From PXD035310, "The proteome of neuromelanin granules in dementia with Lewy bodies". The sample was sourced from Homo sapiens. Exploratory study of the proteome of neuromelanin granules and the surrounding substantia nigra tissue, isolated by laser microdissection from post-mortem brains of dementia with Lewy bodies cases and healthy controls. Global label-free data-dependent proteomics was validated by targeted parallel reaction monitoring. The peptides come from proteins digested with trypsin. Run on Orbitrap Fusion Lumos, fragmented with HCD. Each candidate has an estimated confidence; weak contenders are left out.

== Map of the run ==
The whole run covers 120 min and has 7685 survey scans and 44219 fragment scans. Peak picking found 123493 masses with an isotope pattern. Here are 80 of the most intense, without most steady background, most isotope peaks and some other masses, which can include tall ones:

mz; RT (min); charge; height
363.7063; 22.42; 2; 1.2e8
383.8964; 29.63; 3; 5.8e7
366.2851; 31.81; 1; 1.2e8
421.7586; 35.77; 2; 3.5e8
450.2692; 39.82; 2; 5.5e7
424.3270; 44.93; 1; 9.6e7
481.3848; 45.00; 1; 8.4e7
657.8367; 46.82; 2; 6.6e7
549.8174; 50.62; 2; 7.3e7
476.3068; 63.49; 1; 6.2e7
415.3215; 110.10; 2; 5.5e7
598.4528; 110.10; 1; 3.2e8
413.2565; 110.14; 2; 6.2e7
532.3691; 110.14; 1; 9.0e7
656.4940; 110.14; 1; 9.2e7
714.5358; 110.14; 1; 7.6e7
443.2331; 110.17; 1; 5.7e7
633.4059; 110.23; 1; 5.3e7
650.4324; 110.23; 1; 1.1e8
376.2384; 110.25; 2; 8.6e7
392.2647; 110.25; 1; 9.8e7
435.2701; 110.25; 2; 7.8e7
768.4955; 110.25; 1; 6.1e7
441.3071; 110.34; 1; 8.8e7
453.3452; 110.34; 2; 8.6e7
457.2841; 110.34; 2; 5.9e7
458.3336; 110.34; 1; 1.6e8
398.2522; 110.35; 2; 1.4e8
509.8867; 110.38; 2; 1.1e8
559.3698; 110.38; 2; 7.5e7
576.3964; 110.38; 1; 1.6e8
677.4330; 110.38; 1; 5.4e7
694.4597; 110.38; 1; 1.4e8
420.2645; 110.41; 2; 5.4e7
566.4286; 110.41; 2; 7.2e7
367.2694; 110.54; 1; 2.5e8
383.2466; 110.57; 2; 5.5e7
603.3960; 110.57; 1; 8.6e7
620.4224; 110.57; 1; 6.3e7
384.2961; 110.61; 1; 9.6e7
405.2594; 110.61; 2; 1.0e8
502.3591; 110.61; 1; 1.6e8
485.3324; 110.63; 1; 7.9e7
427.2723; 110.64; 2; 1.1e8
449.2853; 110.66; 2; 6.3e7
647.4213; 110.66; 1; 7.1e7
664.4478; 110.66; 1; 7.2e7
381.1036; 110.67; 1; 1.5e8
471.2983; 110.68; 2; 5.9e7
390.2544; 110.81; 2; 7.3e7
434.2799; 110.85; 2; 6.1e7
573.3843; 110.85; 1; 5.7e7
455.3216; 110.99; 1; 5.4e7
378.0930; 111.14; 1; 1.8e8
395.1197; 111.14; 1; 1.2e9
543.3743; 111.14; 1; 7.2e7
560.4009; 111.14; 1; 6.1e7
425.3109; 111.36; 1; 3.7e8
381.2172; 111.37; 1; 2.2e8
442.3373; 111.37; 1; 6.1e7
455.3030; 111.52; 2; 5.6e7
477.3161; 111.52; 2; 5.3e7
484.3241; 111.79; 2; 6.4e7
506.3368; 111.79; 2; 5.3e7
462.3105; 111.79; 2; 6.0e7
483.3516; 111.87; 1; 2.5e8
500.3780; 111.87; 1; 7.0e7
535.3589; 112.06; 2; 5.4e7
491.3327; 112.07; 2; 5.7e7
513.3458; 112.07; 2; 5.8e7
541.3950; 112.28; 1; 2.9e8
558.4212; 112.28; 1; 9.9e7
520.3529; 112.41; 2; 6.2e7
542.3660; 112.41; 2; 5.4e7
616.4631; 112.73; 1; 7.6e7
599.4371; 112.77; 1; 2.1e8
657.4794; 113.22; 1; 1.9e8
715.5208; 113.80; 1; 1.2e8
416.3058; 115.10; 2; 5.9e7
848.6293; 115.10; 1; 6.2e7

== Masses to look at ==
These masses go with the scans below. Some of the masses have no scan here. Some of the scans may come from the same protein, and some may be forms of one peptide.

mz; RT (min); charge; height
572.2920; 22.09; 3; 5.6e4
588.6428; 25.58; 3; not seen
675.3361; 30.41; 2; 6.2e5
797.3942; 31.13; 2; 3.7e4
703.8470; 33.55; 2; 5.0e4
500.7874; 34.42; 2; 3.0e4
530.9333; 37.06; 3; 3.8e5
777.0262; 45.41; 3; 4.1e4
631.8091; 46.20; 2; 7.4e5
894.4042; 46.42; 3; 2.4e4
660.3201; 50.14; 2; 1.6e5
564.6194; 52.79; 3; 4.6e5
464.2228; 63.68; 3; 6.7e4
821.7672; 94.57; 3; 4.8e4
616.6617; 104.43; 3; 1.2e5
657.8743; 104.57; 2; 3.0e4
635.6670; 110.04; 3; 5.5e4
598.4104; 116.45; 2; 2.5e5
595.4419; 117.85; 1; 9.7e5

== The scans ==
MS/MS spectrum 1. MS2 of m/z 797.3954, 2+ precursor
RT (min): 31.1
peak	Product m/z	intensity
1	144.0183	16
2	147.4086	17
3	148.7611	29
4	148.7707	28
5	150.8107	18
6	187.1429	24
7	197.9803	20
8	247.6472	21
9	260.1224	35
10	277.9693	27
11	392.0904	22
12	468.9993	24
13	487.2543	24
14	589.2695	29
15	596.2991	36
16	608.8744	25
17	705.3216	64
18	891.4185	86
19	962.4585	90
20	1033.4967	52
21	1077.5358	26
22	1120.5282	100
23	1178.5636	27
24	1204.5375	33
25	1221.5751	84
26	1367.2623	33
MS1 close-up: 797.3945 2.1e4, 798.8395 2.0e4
Matches:
* TASLTSAASVDGNR[Deamidated]SR - moderate, 80%
* TASLTSAASVDGNRSR[Deamidated] - very weak, 10%
Protein: Protein NDRG2 (NDRG2, Q9UN36)
Ions assigned for the leading candidate:
mz,ion
1120.5282,y11
962.4585,y9
891.4185,y8
1221.5751,y12
705.3216,y6
1033.4967,y10
260.1224,b3
1204.5375,y12-NH3

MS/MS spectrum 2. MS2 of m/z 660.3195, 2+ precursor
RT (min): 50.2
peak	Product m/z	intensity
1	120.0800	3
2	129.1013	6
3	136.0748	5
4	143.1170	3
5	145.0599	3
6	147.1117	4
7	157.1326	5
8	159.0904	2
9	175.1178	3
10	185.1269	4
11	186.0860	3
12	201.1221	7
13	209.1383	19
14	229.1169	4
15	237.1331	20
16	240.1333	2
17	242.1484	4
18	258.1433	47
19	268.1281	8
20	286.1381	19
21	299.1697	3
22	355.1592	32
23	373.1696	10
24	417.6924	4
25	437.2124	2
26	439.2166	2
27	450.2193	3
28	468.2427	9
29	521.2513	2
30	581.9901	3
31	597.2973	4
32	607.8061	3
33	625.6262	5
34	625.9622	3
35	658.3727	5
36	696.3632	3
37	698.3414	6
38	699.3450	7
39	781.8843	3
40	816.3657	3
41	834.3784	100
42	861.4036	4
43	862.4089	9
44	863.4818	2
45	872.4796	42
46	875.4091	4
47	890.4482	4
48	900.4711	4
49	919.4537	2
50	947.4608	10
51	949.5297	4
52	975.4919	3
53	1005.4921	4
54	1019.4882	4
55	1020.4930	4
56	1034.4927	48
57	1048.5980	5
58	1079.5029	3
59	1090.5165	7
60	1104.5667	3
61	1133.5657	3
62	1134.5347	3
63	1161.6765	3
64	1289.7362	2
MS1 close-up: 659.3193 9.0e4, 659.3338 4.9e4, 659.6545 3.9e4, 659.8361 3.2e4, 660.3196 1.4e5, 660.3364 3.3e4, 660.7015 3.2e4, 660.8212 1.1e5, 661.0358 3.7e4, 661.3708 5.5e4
Matches:
* [Carbamidomethyl]-DLSIPTDASSEK - weak, 55%
* D[Carbamidomethyl]LSIPTDASSEK - very weak, 10%
* something else - very weak, 35%
Protein: Microtubule-associated protein 2 (MAP2, P11137), if the peptide is right
Ions assigned for the leading candidate:
mz,ion
834.3784,y8
1034.4927,y10
258.1433,a2
355.1592,b3-H2O
286.1381,b2
373.1696,b3
947.4608,y9
468.2427,b4-H2O
268.1281,b2-H2O
201.1221,internal LS
129.1013,y1-H2O
147.1117,y1
417.6924,y8²⁺
450.2193,y4
816.3657,y8-H2O
145.0599,a1
521.2513,y5

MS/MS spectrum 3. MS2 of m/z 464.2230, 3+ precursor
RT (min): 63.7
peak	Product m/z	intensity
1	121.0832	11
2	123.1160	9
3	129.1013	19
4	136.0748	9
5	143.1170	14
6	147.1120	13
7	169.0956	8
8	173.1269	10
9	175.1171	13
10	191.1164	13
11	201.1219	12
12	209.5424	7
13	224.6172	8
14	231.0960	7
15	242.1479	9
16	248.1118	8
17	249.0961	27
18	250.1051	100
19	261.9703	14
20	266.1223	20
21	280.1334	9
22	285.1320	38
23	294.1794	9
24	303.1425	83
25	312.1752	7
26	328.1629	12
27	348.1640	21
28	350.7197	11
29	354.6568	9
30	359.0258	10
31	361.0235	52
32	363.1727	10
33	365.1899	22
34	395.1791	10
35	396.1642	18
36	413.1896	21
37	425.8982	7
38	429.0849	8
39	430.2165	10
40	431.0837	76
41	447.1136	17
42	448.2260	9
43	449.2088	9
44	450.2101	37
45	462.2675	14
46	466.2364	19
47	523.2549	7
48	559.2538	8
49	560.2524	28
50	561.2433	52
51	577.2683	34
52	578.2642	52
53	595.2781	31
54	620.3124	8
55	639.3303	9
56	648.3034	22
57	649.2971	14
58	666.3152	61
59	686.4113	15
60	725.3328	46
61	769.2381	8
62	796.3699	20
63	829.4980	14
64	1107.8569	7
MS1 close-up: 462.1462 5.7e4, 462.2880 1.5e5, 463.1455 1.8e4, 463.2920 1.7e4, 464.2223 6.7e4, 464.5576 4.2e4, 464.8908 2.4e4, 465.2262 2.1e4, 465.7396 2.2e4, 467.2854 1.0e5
Matches:
* QHVTEAFQFHF - very strong, 99%
Protein: D-3-phosphoglycerate dehydrogenase (PHGDH, O43175)
Ions assigned:
mz,ion
303.1425,y2
666.3152,b6
561.2433,y4-NH3
578.2642,y4
725.3328,y5
285.1320,y2-H2O
450.2101,y3
577.2683,b5-H2O
595.2781,b5
560.2524,y4-H2O
249.0961,b2-NH3
648.3034,b6-H2O
365.1899,b3
413.1896,internal QFH
348.1640,b3-NH3
266.1223,b2
796.3699,y6
466.2364,b4
201.1219,internal VT
363.1727,y5²⁺
173.1269,internal VT-CO
448.2260,b4-H2O
354.6568,y5-NH3²⁺
449.2088,b4-NH3
224.6172,b4-H2O²⁺
248.1118,b2-H2O
231.0960,internal TE

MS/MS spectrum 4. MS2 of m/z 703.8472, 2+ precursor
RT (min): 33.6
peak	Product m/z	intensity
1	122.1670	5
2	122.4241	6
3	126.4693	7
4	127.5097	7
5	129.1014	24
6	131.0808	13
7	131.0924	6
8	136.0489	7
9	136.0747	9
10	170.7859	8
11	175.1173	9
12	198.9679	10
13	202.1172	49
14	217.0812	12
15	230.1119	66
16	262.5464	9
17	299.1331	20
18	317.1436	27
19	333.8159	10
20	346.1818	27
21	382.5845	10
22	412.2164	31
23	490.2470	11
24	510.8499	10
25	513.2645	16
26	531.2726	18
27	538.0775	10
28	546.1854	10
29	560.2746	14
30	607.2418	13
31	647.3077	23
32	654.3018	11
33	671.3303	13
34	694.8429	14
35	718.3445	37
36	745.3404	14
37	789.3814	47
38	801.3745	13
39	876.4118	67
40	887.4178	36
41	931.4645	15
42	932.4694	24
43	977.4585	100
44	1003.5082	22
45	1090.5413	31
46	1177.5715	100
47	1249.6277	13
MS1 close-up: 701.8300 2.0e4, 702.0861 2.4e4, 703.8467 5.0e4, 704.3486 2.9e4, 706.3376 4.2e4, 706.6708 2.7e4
Matches:
* [Carbamidomethyl]-TASLTSAASVDGNR - weak, 50%
* something else - weak, 50%
Protein: Protein NDRG2 (NDRG2, Q9UN36), if the peptide is right
Ions assigned:
mz,ion
1177.5715,y12
977.4585,y10
876.4118,y9
230.1119,b2
202.1172,a2
789.3814,y8
718.3445,y7
412.2164,b4-H2O
1090.5413,y11
346.1818,y3
317.1436,b3
647.3077,y6
299.1331,b3-H2O
531.2726,b5
513.2645,b5-H2O
694.8429,precursor-H2O²⁺
560.2746,y5
671.3303,b7-H2O
131.0808,a1
175.1173,y1

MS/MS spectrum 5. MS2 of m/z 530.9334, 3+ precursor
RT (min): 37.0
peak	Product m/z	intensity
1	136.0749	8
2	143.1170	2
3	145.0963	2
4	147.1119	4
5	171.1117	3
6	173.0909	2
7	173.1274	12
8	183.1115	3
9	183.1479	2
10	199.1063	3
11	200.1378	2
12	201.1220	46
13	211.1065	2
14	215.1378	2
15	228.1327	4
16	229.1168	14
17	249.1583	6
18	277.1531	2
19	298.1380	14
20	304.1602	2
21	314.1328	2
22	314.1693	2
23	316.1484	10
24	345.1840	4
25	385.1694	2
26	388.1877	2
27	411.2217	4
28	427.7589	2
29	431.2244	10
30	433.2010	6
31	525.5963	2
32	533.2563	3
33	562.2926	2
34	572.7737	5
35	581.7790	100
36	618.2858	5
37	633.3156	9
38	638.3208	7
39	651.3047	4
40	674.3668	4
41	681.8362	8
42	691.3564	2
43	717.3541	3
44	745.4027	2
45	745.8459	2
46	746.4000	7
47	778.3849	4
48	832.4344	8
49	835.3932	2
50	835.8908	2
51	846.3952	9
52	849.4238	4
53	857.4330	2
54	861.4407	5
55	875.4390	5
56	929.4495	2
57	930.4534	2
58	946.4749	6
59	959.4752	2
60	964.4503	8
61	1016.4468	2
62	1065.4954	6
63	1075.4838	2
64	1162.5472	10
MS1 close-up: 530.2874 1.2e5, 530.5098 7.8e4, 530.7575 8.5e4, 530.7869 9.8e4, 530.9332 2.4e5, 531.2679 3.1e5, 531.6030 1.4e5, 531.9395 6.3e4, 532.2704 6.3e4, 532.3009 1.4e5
Matches:
* DLSIPTDASSEKAEK - very strong, 99%
Protein: Microtubule-associated protein 2 (MAP2, P11137)
Ions assigned:
mz,ion
581.7790,y11²⁺
201.1220,a2
229.1168,b2
298.1380,b3-H2O
316.1484,b3
1162.5472,y11
681.8362,y13²⁺
964.4503,y9
638.3208,y12²⁺
1065.4954,y10
572.7737,y11-H2O²⁺
411.2217,b4-H2O
778.3849,y7
147.1119,y1
849.4238,y8
199.1063,internal PT
533.2563,y10²⁺
171.1117,internal PT-CO
385.1694,internal PTDA
211.1065,b2-H2O
314.1328,internal PTD
691.3564,y6
200.1378,internal KA

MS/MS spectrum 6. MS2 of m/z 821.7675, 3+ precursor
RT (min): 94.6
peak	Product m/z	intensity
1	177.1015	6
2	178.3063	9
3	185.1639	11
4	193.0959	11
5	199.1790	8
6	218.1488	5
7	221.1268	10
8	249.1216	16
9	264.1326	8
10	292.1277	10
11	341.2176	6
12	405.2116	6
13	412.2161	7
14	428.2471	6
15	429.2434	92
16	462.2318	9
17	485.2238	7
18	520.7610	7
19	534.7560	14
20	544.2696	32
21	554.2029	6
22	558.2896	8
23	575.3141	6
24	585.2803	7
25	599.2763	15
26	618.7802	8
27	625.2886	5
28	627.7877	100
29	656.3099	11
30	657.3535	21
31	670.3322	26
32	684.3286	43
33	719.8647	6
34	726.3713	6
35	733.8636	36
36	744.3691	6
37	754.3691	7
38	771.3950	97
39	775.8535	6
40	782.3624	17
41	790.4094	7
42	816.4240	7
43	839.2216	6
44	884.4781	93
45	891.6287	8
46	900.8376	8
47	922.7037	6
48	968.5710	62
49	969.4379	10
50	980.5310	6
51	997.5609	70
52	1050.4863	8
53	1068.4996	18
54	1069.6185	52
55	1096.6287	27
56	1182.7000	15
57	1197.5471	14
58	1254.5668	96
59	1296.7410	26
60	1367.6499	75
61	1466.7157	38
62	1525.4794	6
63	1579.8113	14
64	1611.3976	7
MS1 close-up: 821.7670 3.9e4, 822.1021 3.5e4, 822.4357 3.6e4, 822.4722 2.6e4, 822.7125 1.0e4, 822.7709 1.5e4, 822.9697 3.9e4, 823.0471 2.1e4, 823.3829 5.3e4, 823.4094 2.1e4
Matches:
* [Carbamidomethyl]-YALNHPDTVEGLVLINIDPNAK - very weak, 30%
* YALNH[Carbamidomethyl]PDTVEGLVLINIDPNAK - very weak, 10%
* something else - weak, 60%
Protein: Protein NDRG2 (NDRG2, Q9UN36), if the peptide is right
Ions assigned for the leading candidate:
mz,ion
627.7877,b11²⁺
771.3950,y7
1254.5668,b11
884.4781,y8
429.2434,y4
1367.6499,b12
997.5609,y9
684.3286,b12²⁺
1466.7157,b13
733.8636,b13²⁺
544.2696,y5
1096.6287,y10
657.3535,y6
1068.4996,b9
599.2763,b10²⁺
534.7560,b9²⁺
1197.5471,b10
1579.8113,b14
193.0959,a1
656.3099,b5
969.4379,b8
292.1277,b2
264.1326,a2
1050.4863,b9-H2O
618.7802,b11-H2O²⁺
754.3691,y7-NH3
790.4094,b14²⁺
485.2238,b8²⁺
412.2161,y4-NH3
980.5310,y9-NH3
405.2116,b3
341.2176,internal LIN
218.1488,y2

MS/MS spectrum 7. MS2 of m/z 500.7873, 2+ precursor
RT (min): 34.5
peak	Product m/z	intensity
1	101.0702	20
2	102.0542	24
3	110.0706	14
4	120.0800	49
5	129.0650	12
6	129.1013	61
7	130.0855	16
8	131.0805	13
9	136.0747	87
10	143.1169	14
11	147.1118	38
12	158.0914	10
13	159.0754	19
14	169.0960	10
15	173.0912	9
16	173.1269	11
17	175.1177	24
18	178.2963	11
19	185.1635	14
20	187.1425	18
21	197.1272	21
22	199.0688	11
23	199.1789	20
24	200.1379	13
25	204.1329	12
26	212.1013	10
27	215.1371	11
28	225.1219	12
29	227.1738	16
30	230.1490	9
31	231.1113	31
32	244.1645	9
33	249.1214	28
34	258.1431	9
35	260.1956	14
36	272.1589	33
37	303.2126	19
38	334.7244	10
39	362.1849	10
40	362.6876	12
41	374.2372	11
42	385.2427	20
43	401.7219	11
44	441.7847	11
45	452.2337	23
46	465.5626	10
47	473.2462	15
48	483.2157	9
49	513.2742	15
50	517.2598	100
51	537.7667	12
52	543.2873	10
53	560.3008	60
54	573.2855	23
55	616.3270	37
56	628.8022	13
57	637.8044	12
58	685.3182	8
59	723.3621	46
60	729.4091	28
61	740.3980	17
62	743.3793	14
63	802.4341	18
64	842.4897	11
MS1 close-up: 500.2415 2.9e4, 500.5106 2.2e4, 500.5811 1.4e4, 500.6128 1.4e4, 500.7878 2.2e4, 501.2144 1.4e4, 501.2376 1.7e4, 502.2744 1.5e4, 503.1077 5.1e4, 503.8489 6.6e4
Matches:
* SAILVPSE[Carbamidomethyl]K - weak, 50%
* something else - weak, 50%
Protein: Microtubule-associated protein 2 (MAP2, P11137), if the peptide is right
Ions assigned:
mz,ion
517.2598,y4
129.1013,y1-H2O
147.1118,y1
616.3270,y5
272.1589,b3
729.4091,y6
385.2427,b4
159.0754,b2
130.0855,y1-NH3
131.0805,a2
842.4897,y7
244.1645,a3

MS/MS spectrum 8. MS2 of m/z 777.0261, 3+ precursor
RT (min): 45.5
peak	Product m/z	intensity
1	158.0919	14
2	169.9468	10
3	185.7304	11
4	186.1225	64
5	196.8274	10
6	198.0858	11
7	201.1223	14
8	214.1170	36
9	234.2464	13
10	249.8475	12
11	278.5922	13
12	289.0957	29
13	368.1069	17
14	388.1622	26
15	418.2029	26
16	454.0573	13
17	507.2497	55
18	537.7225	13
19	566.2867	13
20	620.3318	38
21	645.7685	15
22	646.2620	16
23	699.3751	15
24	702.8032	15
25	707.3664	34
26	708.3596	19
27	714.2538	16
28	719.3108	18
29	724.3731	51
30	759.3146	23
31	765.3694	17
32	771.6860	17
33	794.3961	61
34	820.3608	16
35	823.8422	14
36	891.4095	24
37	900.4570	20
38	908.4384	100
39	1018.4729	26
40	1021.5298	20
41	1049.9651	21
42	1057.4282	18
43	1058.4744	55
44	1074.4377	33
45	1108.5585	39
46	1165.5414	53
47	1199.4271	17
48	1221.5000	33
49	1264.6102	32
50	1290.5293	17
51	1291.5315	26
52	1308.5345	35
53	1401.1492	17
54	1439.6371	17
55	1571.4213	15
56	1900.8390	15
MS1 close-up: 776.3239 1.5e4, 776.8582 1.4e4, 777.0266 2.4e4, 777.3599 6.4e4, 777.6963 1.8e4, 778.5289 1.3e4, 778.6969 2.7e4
Matches:
* [Carbamidomethyl]-GVSGDRDENSFSLNSSISSSAR - very weak, 30%
* something else - moderate, 70%
Protein: Microtubule-associated protein 2 (MAP2, P11137), if the peptide is right
Ions assigned:
mz,ion
908.4384,y9
186.1225,a2
794.3961,y8
1058.4744,y20²⁺
507.2497,y5
1108.5585,y11
620.3318,y6
214.1170,b2
1308.5345,b12
707.3664,y7
1221.5000,b11
1074.4377,b10
1291.5315,b12-H2O 13C
891.4095,y9-NH3
1049.9651,y20-NH3²⁺
1021.5298,y10
1290.5293,b12-H2O
646.2620,b12-NH3²⁺
645.7685,b12-H2O²⁺
702.8032,b13-NH3²⁺
201.1223,internal SL
158.0919,y1-NH3
537.7225,b10²⁺

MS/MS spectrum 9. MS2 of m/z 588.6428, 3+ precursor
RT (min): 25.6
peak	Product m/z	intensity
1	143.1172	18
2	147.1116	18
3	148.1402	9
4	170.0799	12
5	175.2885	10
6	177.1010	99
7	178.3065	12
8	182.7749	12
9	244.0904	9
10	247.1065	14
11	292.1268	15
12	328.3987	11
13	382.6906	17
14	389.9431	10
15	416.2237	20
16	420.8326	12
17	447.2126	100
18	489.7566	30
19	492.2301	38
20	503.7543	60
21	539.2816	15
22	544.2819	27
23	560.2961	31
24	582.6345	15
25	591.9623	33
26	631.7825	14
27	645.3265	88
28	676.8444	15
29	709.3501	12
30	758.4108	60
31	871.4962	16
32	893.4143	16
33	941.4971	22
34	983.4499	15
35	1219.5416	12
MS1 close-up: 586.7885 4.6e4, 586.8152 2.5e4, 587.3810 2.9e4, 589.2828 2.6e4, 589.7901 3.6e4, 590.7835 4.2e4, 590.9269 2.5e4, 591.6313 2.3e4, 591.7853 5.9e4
Matches:
* ARVDH[Carbamidomethyl]GAEIITQSPGR - very weak, 20%
* [Carbamidomethyl]-ARVDHGAEIITQSPGR - very weak, 10%
* something else - moderate, 70%
Protein: Microtubule-associated protein 2 (MAP2, P11137), if the peptide is right
Ions assigned for the leading candidate:
mz,ion
447.2126,b8²⁺
645.3265,y6
503.7543,b9²⁺
758.4108,y7
560.2961,b10²⁺
544.2819,y5
416.2237,y4
382.6906,b7²⁺
893.4143,b8
871.4962,y8
582.6345,precursor-H2O³⁺

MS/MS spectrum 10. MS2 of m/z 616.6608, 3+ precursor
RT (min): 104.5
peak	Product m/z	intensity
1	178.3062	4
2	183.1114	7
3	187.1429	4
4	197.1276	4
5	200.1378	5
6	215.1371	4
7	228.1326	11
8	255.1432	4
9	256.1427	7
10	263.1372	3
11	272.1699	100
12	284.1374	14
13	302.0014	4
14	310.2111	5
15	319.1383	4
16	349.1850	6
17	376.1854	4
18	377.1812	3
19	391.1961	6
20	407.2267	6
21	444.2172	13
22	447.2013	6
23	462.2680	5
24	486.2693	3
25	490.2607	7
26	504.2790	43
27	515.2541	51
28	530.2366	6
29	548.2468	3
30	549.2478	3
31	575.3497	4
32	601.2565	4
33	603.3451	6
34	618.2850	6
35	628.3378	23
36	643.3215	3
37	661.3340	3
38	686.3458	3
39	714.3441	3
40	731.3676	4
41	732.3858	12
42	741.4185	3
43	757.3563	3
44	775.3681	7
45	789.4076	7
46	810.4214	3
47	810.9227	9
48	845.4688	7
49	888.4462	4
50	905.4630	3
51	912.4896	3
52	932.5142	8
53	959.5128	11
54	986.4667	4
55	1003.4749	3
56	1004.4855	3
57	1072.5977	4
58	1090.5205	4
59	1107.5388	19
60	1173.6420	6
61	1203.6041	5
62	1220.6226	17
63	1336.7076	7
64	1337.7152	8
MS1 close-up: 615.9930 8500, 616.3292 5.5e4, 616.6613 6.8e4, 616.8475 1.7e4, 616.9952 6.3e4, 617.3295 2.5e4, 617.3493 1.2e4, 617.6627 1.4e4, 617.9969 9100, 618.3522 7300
Matches:
* VGGYILGEFGNLIAGDPR - very strong, 99%
Protein: AP-2 complex subunit alpha-1 (AP2A1, O95782) (or a close relative)
Ions assigned:
mz,ion
272.1699,y2
515.2541,y5
628.3378,y6
1107.5388,b11
1220.6226,b12
444.2172,y4
789.4076,b8
490.2607,b5
349.1850,a4
603.3451,b6
391.1961,internal GGYI
462.2680,a5
1203.6041,b12-NH3
575.3497,a6
319.1383,internal FGN
1090.5205,b11-NH3
255.1432,y2-NH3
377.1812,b4
741.4185,y7
912.4896,y9
Another precursor seems to contribute: GAVPWYTINLDLPPYK, 3+, precursor 616.33. Ions: b3 228.1326, y3 407.2267, y4 504.2790, y6 732.3858, b7 775.3681, y7 845.4688, y8 959.5128, y9 1072.5977, y10 1173.6420, y11 1336.7076

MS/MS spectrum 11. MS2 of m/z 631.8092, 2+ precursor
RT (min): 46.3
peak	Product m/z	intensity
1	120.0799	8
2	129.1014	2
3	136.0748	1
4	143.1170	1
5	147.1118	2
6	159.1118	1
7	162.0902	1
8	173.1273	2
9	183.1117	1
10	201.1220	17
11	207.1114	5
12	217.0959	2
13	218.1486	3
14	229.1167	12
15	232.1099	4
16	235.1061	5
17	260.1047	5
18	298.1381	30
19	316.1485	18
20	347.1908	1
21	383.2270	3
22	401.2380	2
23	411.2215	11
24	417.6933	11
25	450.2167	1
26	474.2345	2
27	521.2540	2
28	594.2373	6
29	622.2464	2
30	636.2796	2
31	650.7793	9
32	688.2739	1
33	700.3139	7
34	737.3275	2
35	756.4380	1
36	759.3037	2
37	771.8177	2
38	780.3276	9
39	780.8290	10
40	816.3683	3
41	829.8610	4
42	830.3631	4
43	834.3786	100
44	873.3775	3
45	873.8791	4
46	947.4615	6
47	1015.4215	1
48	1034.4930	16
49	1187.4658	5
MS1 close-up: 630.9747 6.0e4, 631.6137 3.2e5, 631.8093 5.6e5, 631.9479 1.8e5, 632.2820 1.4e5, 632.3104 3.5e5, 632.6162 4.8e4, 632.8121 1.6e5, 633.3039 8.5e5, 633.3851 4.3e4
Compared with scan 5, the neutral mass is about 328.17 Da lighter. Recurring here: scan 5's b2, b3 and y1. Moved by the same mass: scan 5's y7 to 450.2167 (y4 here), y8 to 521.2540 (y5 here), y9 to 636.2796 (y6 here), y10 to 737.3275 (y7 here), y11 to 834.3786 (y8 here).
Matches:
* DLSIPTDASSEK - very strong, 99%
Protein: Microtubule-associated protein 2 (MAP2, P11137)
Ions assigned:
mz,ion
834.3786,y8
298.1381,b3-H2O
316.1485,b3
201.1220,a2
1034.4930,y10
229.1167,b2
417.6933,y8²⁺
411.2215,b4-H2O
947.4615,y9
816.3683,y8-H2O
737.3275,y7
521.2540,y5
147.1118,y1
129.1014,y1-H2O
636.2796,y6
474.2345,y9²⁺
450.2167,y4
Another precursor seems to contribute: FSVC[Carbamidomethyl]VLGDQQHC[Carbamidomethyl]DEAK, 3+, precursor 631.61. Ions: y2 218.1486, b2 235.1061, y3 347.1908, y5 622.2464, y6 759.3037, y8 1015.4215, y10 1187.4658

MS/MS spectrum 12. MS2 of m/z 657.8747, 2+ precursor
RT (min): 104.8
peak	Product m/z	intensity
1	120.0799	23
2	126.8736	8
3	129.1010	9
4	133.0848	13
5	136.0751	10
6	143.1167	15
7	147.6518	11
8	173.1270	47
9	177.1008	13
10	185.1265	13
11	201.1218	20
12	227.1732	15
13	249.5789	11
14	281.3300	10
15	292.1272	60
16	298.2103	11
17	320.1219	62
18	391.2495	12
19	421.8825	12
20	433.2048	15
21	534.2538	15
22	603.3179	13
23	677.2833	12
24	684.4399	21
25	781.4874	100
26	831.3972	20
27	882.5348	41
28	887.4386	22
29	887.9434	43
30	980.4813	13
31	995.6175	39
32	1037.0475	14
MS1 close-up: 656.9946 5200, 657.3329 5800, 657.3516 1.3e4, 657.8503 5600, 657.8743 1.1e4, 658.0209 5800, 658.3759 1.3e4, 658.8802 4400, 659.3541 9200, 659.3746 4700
Matches:
* [Carbamidomethyl]-DFLTPPLLSVR - very weak, 30%
* D[Carbamidomethyl]FLTPPLLSVR - very weak, 10%
* something else - weak, 60%
Protein: AP-2 complex subunit alpha-1 (AP2A1, O95782), if the peptide is right
Ions assigned for the leading candidate:
mz,ion
781.4874,y7
320.1219,b2
292.1272,a2
173.1270,internal LS-CO
882.5348,y8
995.6175,y9
120.0799,F immonium
684.4399,y6
201.1218,internal LS
534.2538,b4
227.1732,internal LL
433.2048,b3
391.2495,y7²⁺

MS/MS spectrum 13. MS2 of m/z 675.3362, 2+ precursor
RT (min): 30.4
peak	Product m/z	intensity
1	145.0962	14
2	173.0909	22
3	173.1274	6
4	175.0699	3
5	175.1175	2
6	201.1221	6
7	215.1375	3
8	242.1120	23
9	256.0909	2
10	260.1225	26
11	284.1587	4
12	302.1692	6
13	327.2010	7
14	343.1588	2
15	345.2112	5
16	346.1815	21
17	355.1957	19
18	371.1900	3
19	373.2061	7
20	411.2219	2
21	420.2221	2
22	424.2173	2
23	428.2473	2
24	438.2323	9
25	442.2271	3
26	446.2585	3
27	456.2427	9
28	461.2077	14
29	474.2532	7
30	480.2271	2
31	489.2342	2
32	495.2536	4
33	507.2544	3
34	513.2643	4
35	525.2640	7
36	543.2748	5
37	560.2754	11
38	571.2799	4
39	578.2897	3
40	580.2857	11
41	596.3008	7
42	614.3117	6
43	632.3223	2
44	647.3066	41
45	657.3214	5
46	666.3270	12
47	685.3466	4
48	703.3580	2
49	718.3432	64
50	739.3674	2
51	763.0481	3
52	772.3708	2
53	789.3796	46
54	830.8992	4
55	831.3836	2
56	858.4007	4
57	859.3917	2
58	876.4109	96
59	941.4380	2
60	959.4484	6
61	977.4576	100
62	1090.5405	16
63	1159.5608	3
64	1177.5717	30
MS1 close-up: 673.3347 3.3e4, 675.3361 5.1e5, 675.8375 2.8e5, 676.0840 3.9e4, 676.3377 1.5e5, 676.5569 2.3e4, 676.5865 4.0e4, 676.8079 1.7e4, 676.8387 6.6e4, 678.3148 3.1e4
Matches:
* TASLTSAASVDGNR - very strong, 99%
Protein: Protein NDRG2 (NDRG2, Q9UN36)
Ions assigned:
mz,ion
977.4576,y10
876.4109,y9
718.3432,y7
789.3796,y8
647.3066,y6
1177.5717,y12
260.1225,b3
242.1120,b3-H2O
173.0909,b2
346.1815,y3
355.1957,b4-H2O
1090.5405,y11
461.2077,y4
145.0962,a2
666.3270,precursor-H2O²⁺
560.2754,y5
580.2857,y12-H2O²⁺
456.2427,b5-H2O
474.2532,b5
373.2061,b4
614.3117,b7-H2O
302.1692,internal SLT
201.1221,internal SL
173.1274,internal SL-CO
959.4484,y10-H2O
345.2112,a4
543.2748,b6-H2O
284.1587,internal SLT-H2O
685.3466,b8-H2O
858.4007,y9-H2O
1159.5608,y12-H2O
446.2585,a5
215.1375,internal LT
480.2271,y10-H2O²⁺
175.1175,y1
489.2342,y10²⁺
703.3580,b8
632.3223,b7
859.3917,y9-NH3

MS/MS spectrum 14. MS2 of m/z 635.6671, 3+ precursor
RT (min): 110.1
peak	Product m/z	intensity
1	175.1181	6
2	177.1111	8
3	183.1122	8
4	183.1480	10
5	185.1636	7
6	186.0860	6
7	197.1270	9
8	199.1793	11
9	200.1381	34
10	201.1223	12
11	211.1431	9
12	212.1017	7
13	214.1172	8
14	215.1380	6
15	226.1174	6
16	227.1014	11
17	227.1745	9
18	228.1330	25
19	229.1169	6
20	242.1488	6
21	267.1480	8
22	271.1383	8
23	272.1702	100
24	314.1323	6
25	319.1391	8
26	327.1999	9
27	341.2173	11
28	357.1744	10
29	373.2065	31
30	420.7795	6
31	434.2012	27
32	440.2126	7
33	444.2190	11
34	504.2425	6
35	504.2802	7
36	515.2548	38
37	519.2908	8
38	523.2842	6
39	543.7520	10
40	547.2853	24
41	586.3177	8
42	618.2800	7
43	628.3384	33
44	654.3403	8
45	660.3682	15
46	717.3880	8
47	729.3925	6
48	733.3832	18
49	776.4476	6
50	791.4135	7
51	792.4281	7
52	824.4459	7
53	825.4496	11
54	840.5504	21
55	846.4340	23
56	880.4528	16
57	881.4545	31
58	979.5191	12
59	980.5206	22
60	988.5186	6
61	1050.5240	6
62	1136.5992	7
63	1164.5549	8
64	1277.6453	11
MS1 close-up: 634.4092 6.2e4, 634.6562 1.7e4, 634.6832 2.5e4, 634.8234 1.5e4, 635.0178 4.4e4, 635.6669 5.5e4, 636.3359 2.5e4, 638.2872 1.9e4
Against scan 10, the neutral mass is about 57.02 Da heavier. Shared peaks include that scan's y2, y4, y5 and y6. Moved by the same mass: scan 10's b4 to 434.2012, b5 to 547.2853, b6 to 660.3682, b8 to 846.4340, b11 to 1164.5549.
Matches:
* [Carbamidomethyl]-VGGYILGEFGNLIAGDPR - moderate, 75%
* something else - very weak, 25%
Protein: AP-2 complex subunit alpha-1 (AP2A1, O95782) (or a close relative), if the peptide is right
Ions assigned:
mz,ion
272.1702,y2
515.2548,y5
628.3384,y6
434.2012,b4
547.2853,b5
846.4340,b8
660.3682,b6
444.2190,y4
1277.6453,b12
341.2173,internal NLI
357.1744,internal IAGD
271.1383,b3
319.1391,internal FGN
717.3880,b7
519.2908,a5
1164.5549,b11
214.1172,b2
242.1488,internal IAG
1050.5240,b10
175.1181,y1

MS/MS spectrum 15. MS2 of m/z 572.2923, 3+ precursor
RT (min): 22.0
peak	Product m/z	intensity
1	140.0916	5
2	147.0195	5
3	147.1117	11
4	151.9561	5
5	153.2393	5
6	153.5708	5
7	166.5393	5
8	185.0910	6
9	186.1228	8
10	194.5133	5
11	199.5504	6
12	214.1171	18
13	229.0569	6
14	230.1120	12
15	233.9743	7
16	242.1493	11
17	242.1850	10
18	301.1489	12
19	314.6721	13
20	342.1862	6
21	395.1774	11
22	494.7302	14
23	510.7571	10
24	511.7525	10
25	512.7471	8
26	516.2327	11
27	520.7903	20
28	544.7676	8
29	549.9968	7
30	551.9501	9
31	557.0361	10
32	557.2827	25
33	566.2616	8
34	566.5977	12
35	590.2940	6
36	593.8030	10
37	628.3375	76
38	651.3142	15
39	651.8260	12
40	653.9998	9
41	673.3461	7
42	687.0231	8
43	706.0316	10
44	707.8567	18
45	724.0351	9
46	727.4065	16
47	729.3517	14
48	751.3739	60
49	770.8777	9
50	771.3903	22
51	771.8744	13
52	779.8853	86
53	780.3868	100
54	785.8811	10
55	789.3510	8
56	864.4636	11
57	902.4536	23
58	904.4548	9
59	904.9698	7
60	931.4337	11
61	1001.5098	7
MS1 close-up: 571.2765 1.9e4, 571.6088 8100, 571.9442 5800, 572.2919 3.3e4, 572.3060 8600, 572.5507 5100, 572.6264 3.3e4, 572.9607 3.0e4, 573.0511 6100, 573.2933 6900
Matches:
* [Carbamidomethyl]-VGSLDNAHHVPGGGNVK - moderate, 80%
* something else - very weak, 20%
Protein: Microtubule-associated protein 2 (MAP2, P11137), if the peptide is right
Ions assigned:
mz,ion
780.3868,y16²⁺ 13C
779.8853,y16²⁺
628.3375,y7
751.3739,y15²⁺
707.8567,y14²⁺
214.1171,b2
727.4065,y8
651.3142,y13²⁺
494.7302,b9²⁺
314.6721,y7²⁺
301.1489,b3
147.1117,y1
864.4636,y9
593.8030,y12²⁺
770.8777,y16-H2O²⁺
186.1228,a2

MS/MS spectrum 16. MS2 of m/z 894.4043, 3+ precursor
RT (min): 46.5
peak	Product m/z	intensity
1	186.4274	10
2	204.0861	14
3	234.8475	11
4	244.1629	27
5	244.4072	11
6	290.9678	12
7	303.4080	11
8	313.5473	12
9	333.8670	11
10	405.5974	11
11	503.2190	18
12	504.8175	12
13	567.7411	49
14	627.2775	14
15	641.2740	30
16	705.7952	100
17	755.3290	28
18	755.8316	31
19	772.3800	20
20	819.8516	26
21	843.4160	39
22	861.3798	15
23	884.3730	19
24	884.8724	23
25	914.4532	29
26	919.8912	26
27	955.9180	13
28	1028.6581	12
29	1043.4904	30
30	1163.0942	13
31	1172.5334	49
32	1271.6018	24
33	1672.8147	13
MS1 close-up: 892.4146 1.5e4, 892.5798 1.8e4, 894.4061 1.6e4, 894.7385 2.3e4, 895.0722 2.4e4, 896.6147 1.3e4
Matches: no peptide assigned

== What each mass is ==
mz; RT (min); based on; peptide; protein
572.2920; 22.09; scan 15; [Carbamidomethyl]-VGSLDNAHHVPGGGNVK (uncertain); MAP2, if the peptide is right
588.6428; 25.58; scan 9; ARVDH[Carbamidomethyl]GAEIITQSPGR (only a guess); MAP2, if the peptide is right
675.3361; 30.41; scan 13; TASLTSAASVDGNR; NDRG2
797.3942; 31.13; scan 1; TASLTSAASVDGNR[Deamidated]SR (site uncertain); NDRG2
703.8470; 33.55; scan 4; [Carbamidomethyl]-TASLTSAASVDGNR (uncertain); NDRG2, if the peptide is right
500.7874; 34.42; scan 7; SAILVPSE[Carbamidomethyl]K (only a guess); MAP2, if the peptide is right
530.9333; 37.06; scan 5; DLSIPTDASSEKAEK; MAP2
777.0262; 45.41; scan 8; [Carbamidomethyl]-GVSGDRDENSFSLNSSISSSAR (only a guess); MAP2, if the peptide is right
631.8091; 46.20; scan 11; DLSIPTDASSEK; MAP2
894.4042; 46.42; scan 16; unknown; -
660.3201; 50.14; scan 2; [Carbamidomethyl]-DLSIPTDASSEK (uncertain); MAP2, if the peptide is right
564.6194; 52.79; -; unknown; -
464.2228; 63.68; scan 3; QHVTEAFQFHF; PHGDH
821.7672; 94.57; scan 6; [Carbamidomethyl]-YALNHPDTVEGLVLINIDPNAK (only a guess); NDRG2, if the peptide is right
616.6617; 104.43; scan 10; VGGYILGEFGNLIAGDPR; AP2A1 (or a close relative)
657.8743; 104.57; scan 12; [Carbamidomethyl]-DFLTPPLLSVR (only a guess); AP2A1, if the peptide is right
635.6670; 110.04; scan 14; [Carbamidomethyl]-VGGYILGEFGNLIAGDPR (uncertain); AP2A1 (or a close relative), if the peptide is right
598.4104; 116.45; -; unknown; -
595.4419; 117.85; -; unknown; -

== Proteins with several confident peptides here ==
- Scans 1 and 13: 2 peptides of Protein NDRG2 (NDRG2, Q9UN36). These scans cover residues 330-345 of its 371 residues. Scans 4 and 6 may belong here too.
- Scans 5 and 11: 2 peptides of Microtubule-associated protein 2 (MAP2, P11137). These scans cover residues 1003-1017 of its 1827 residues. Scans 2, 7, 8, 9 and 15 may belong here too.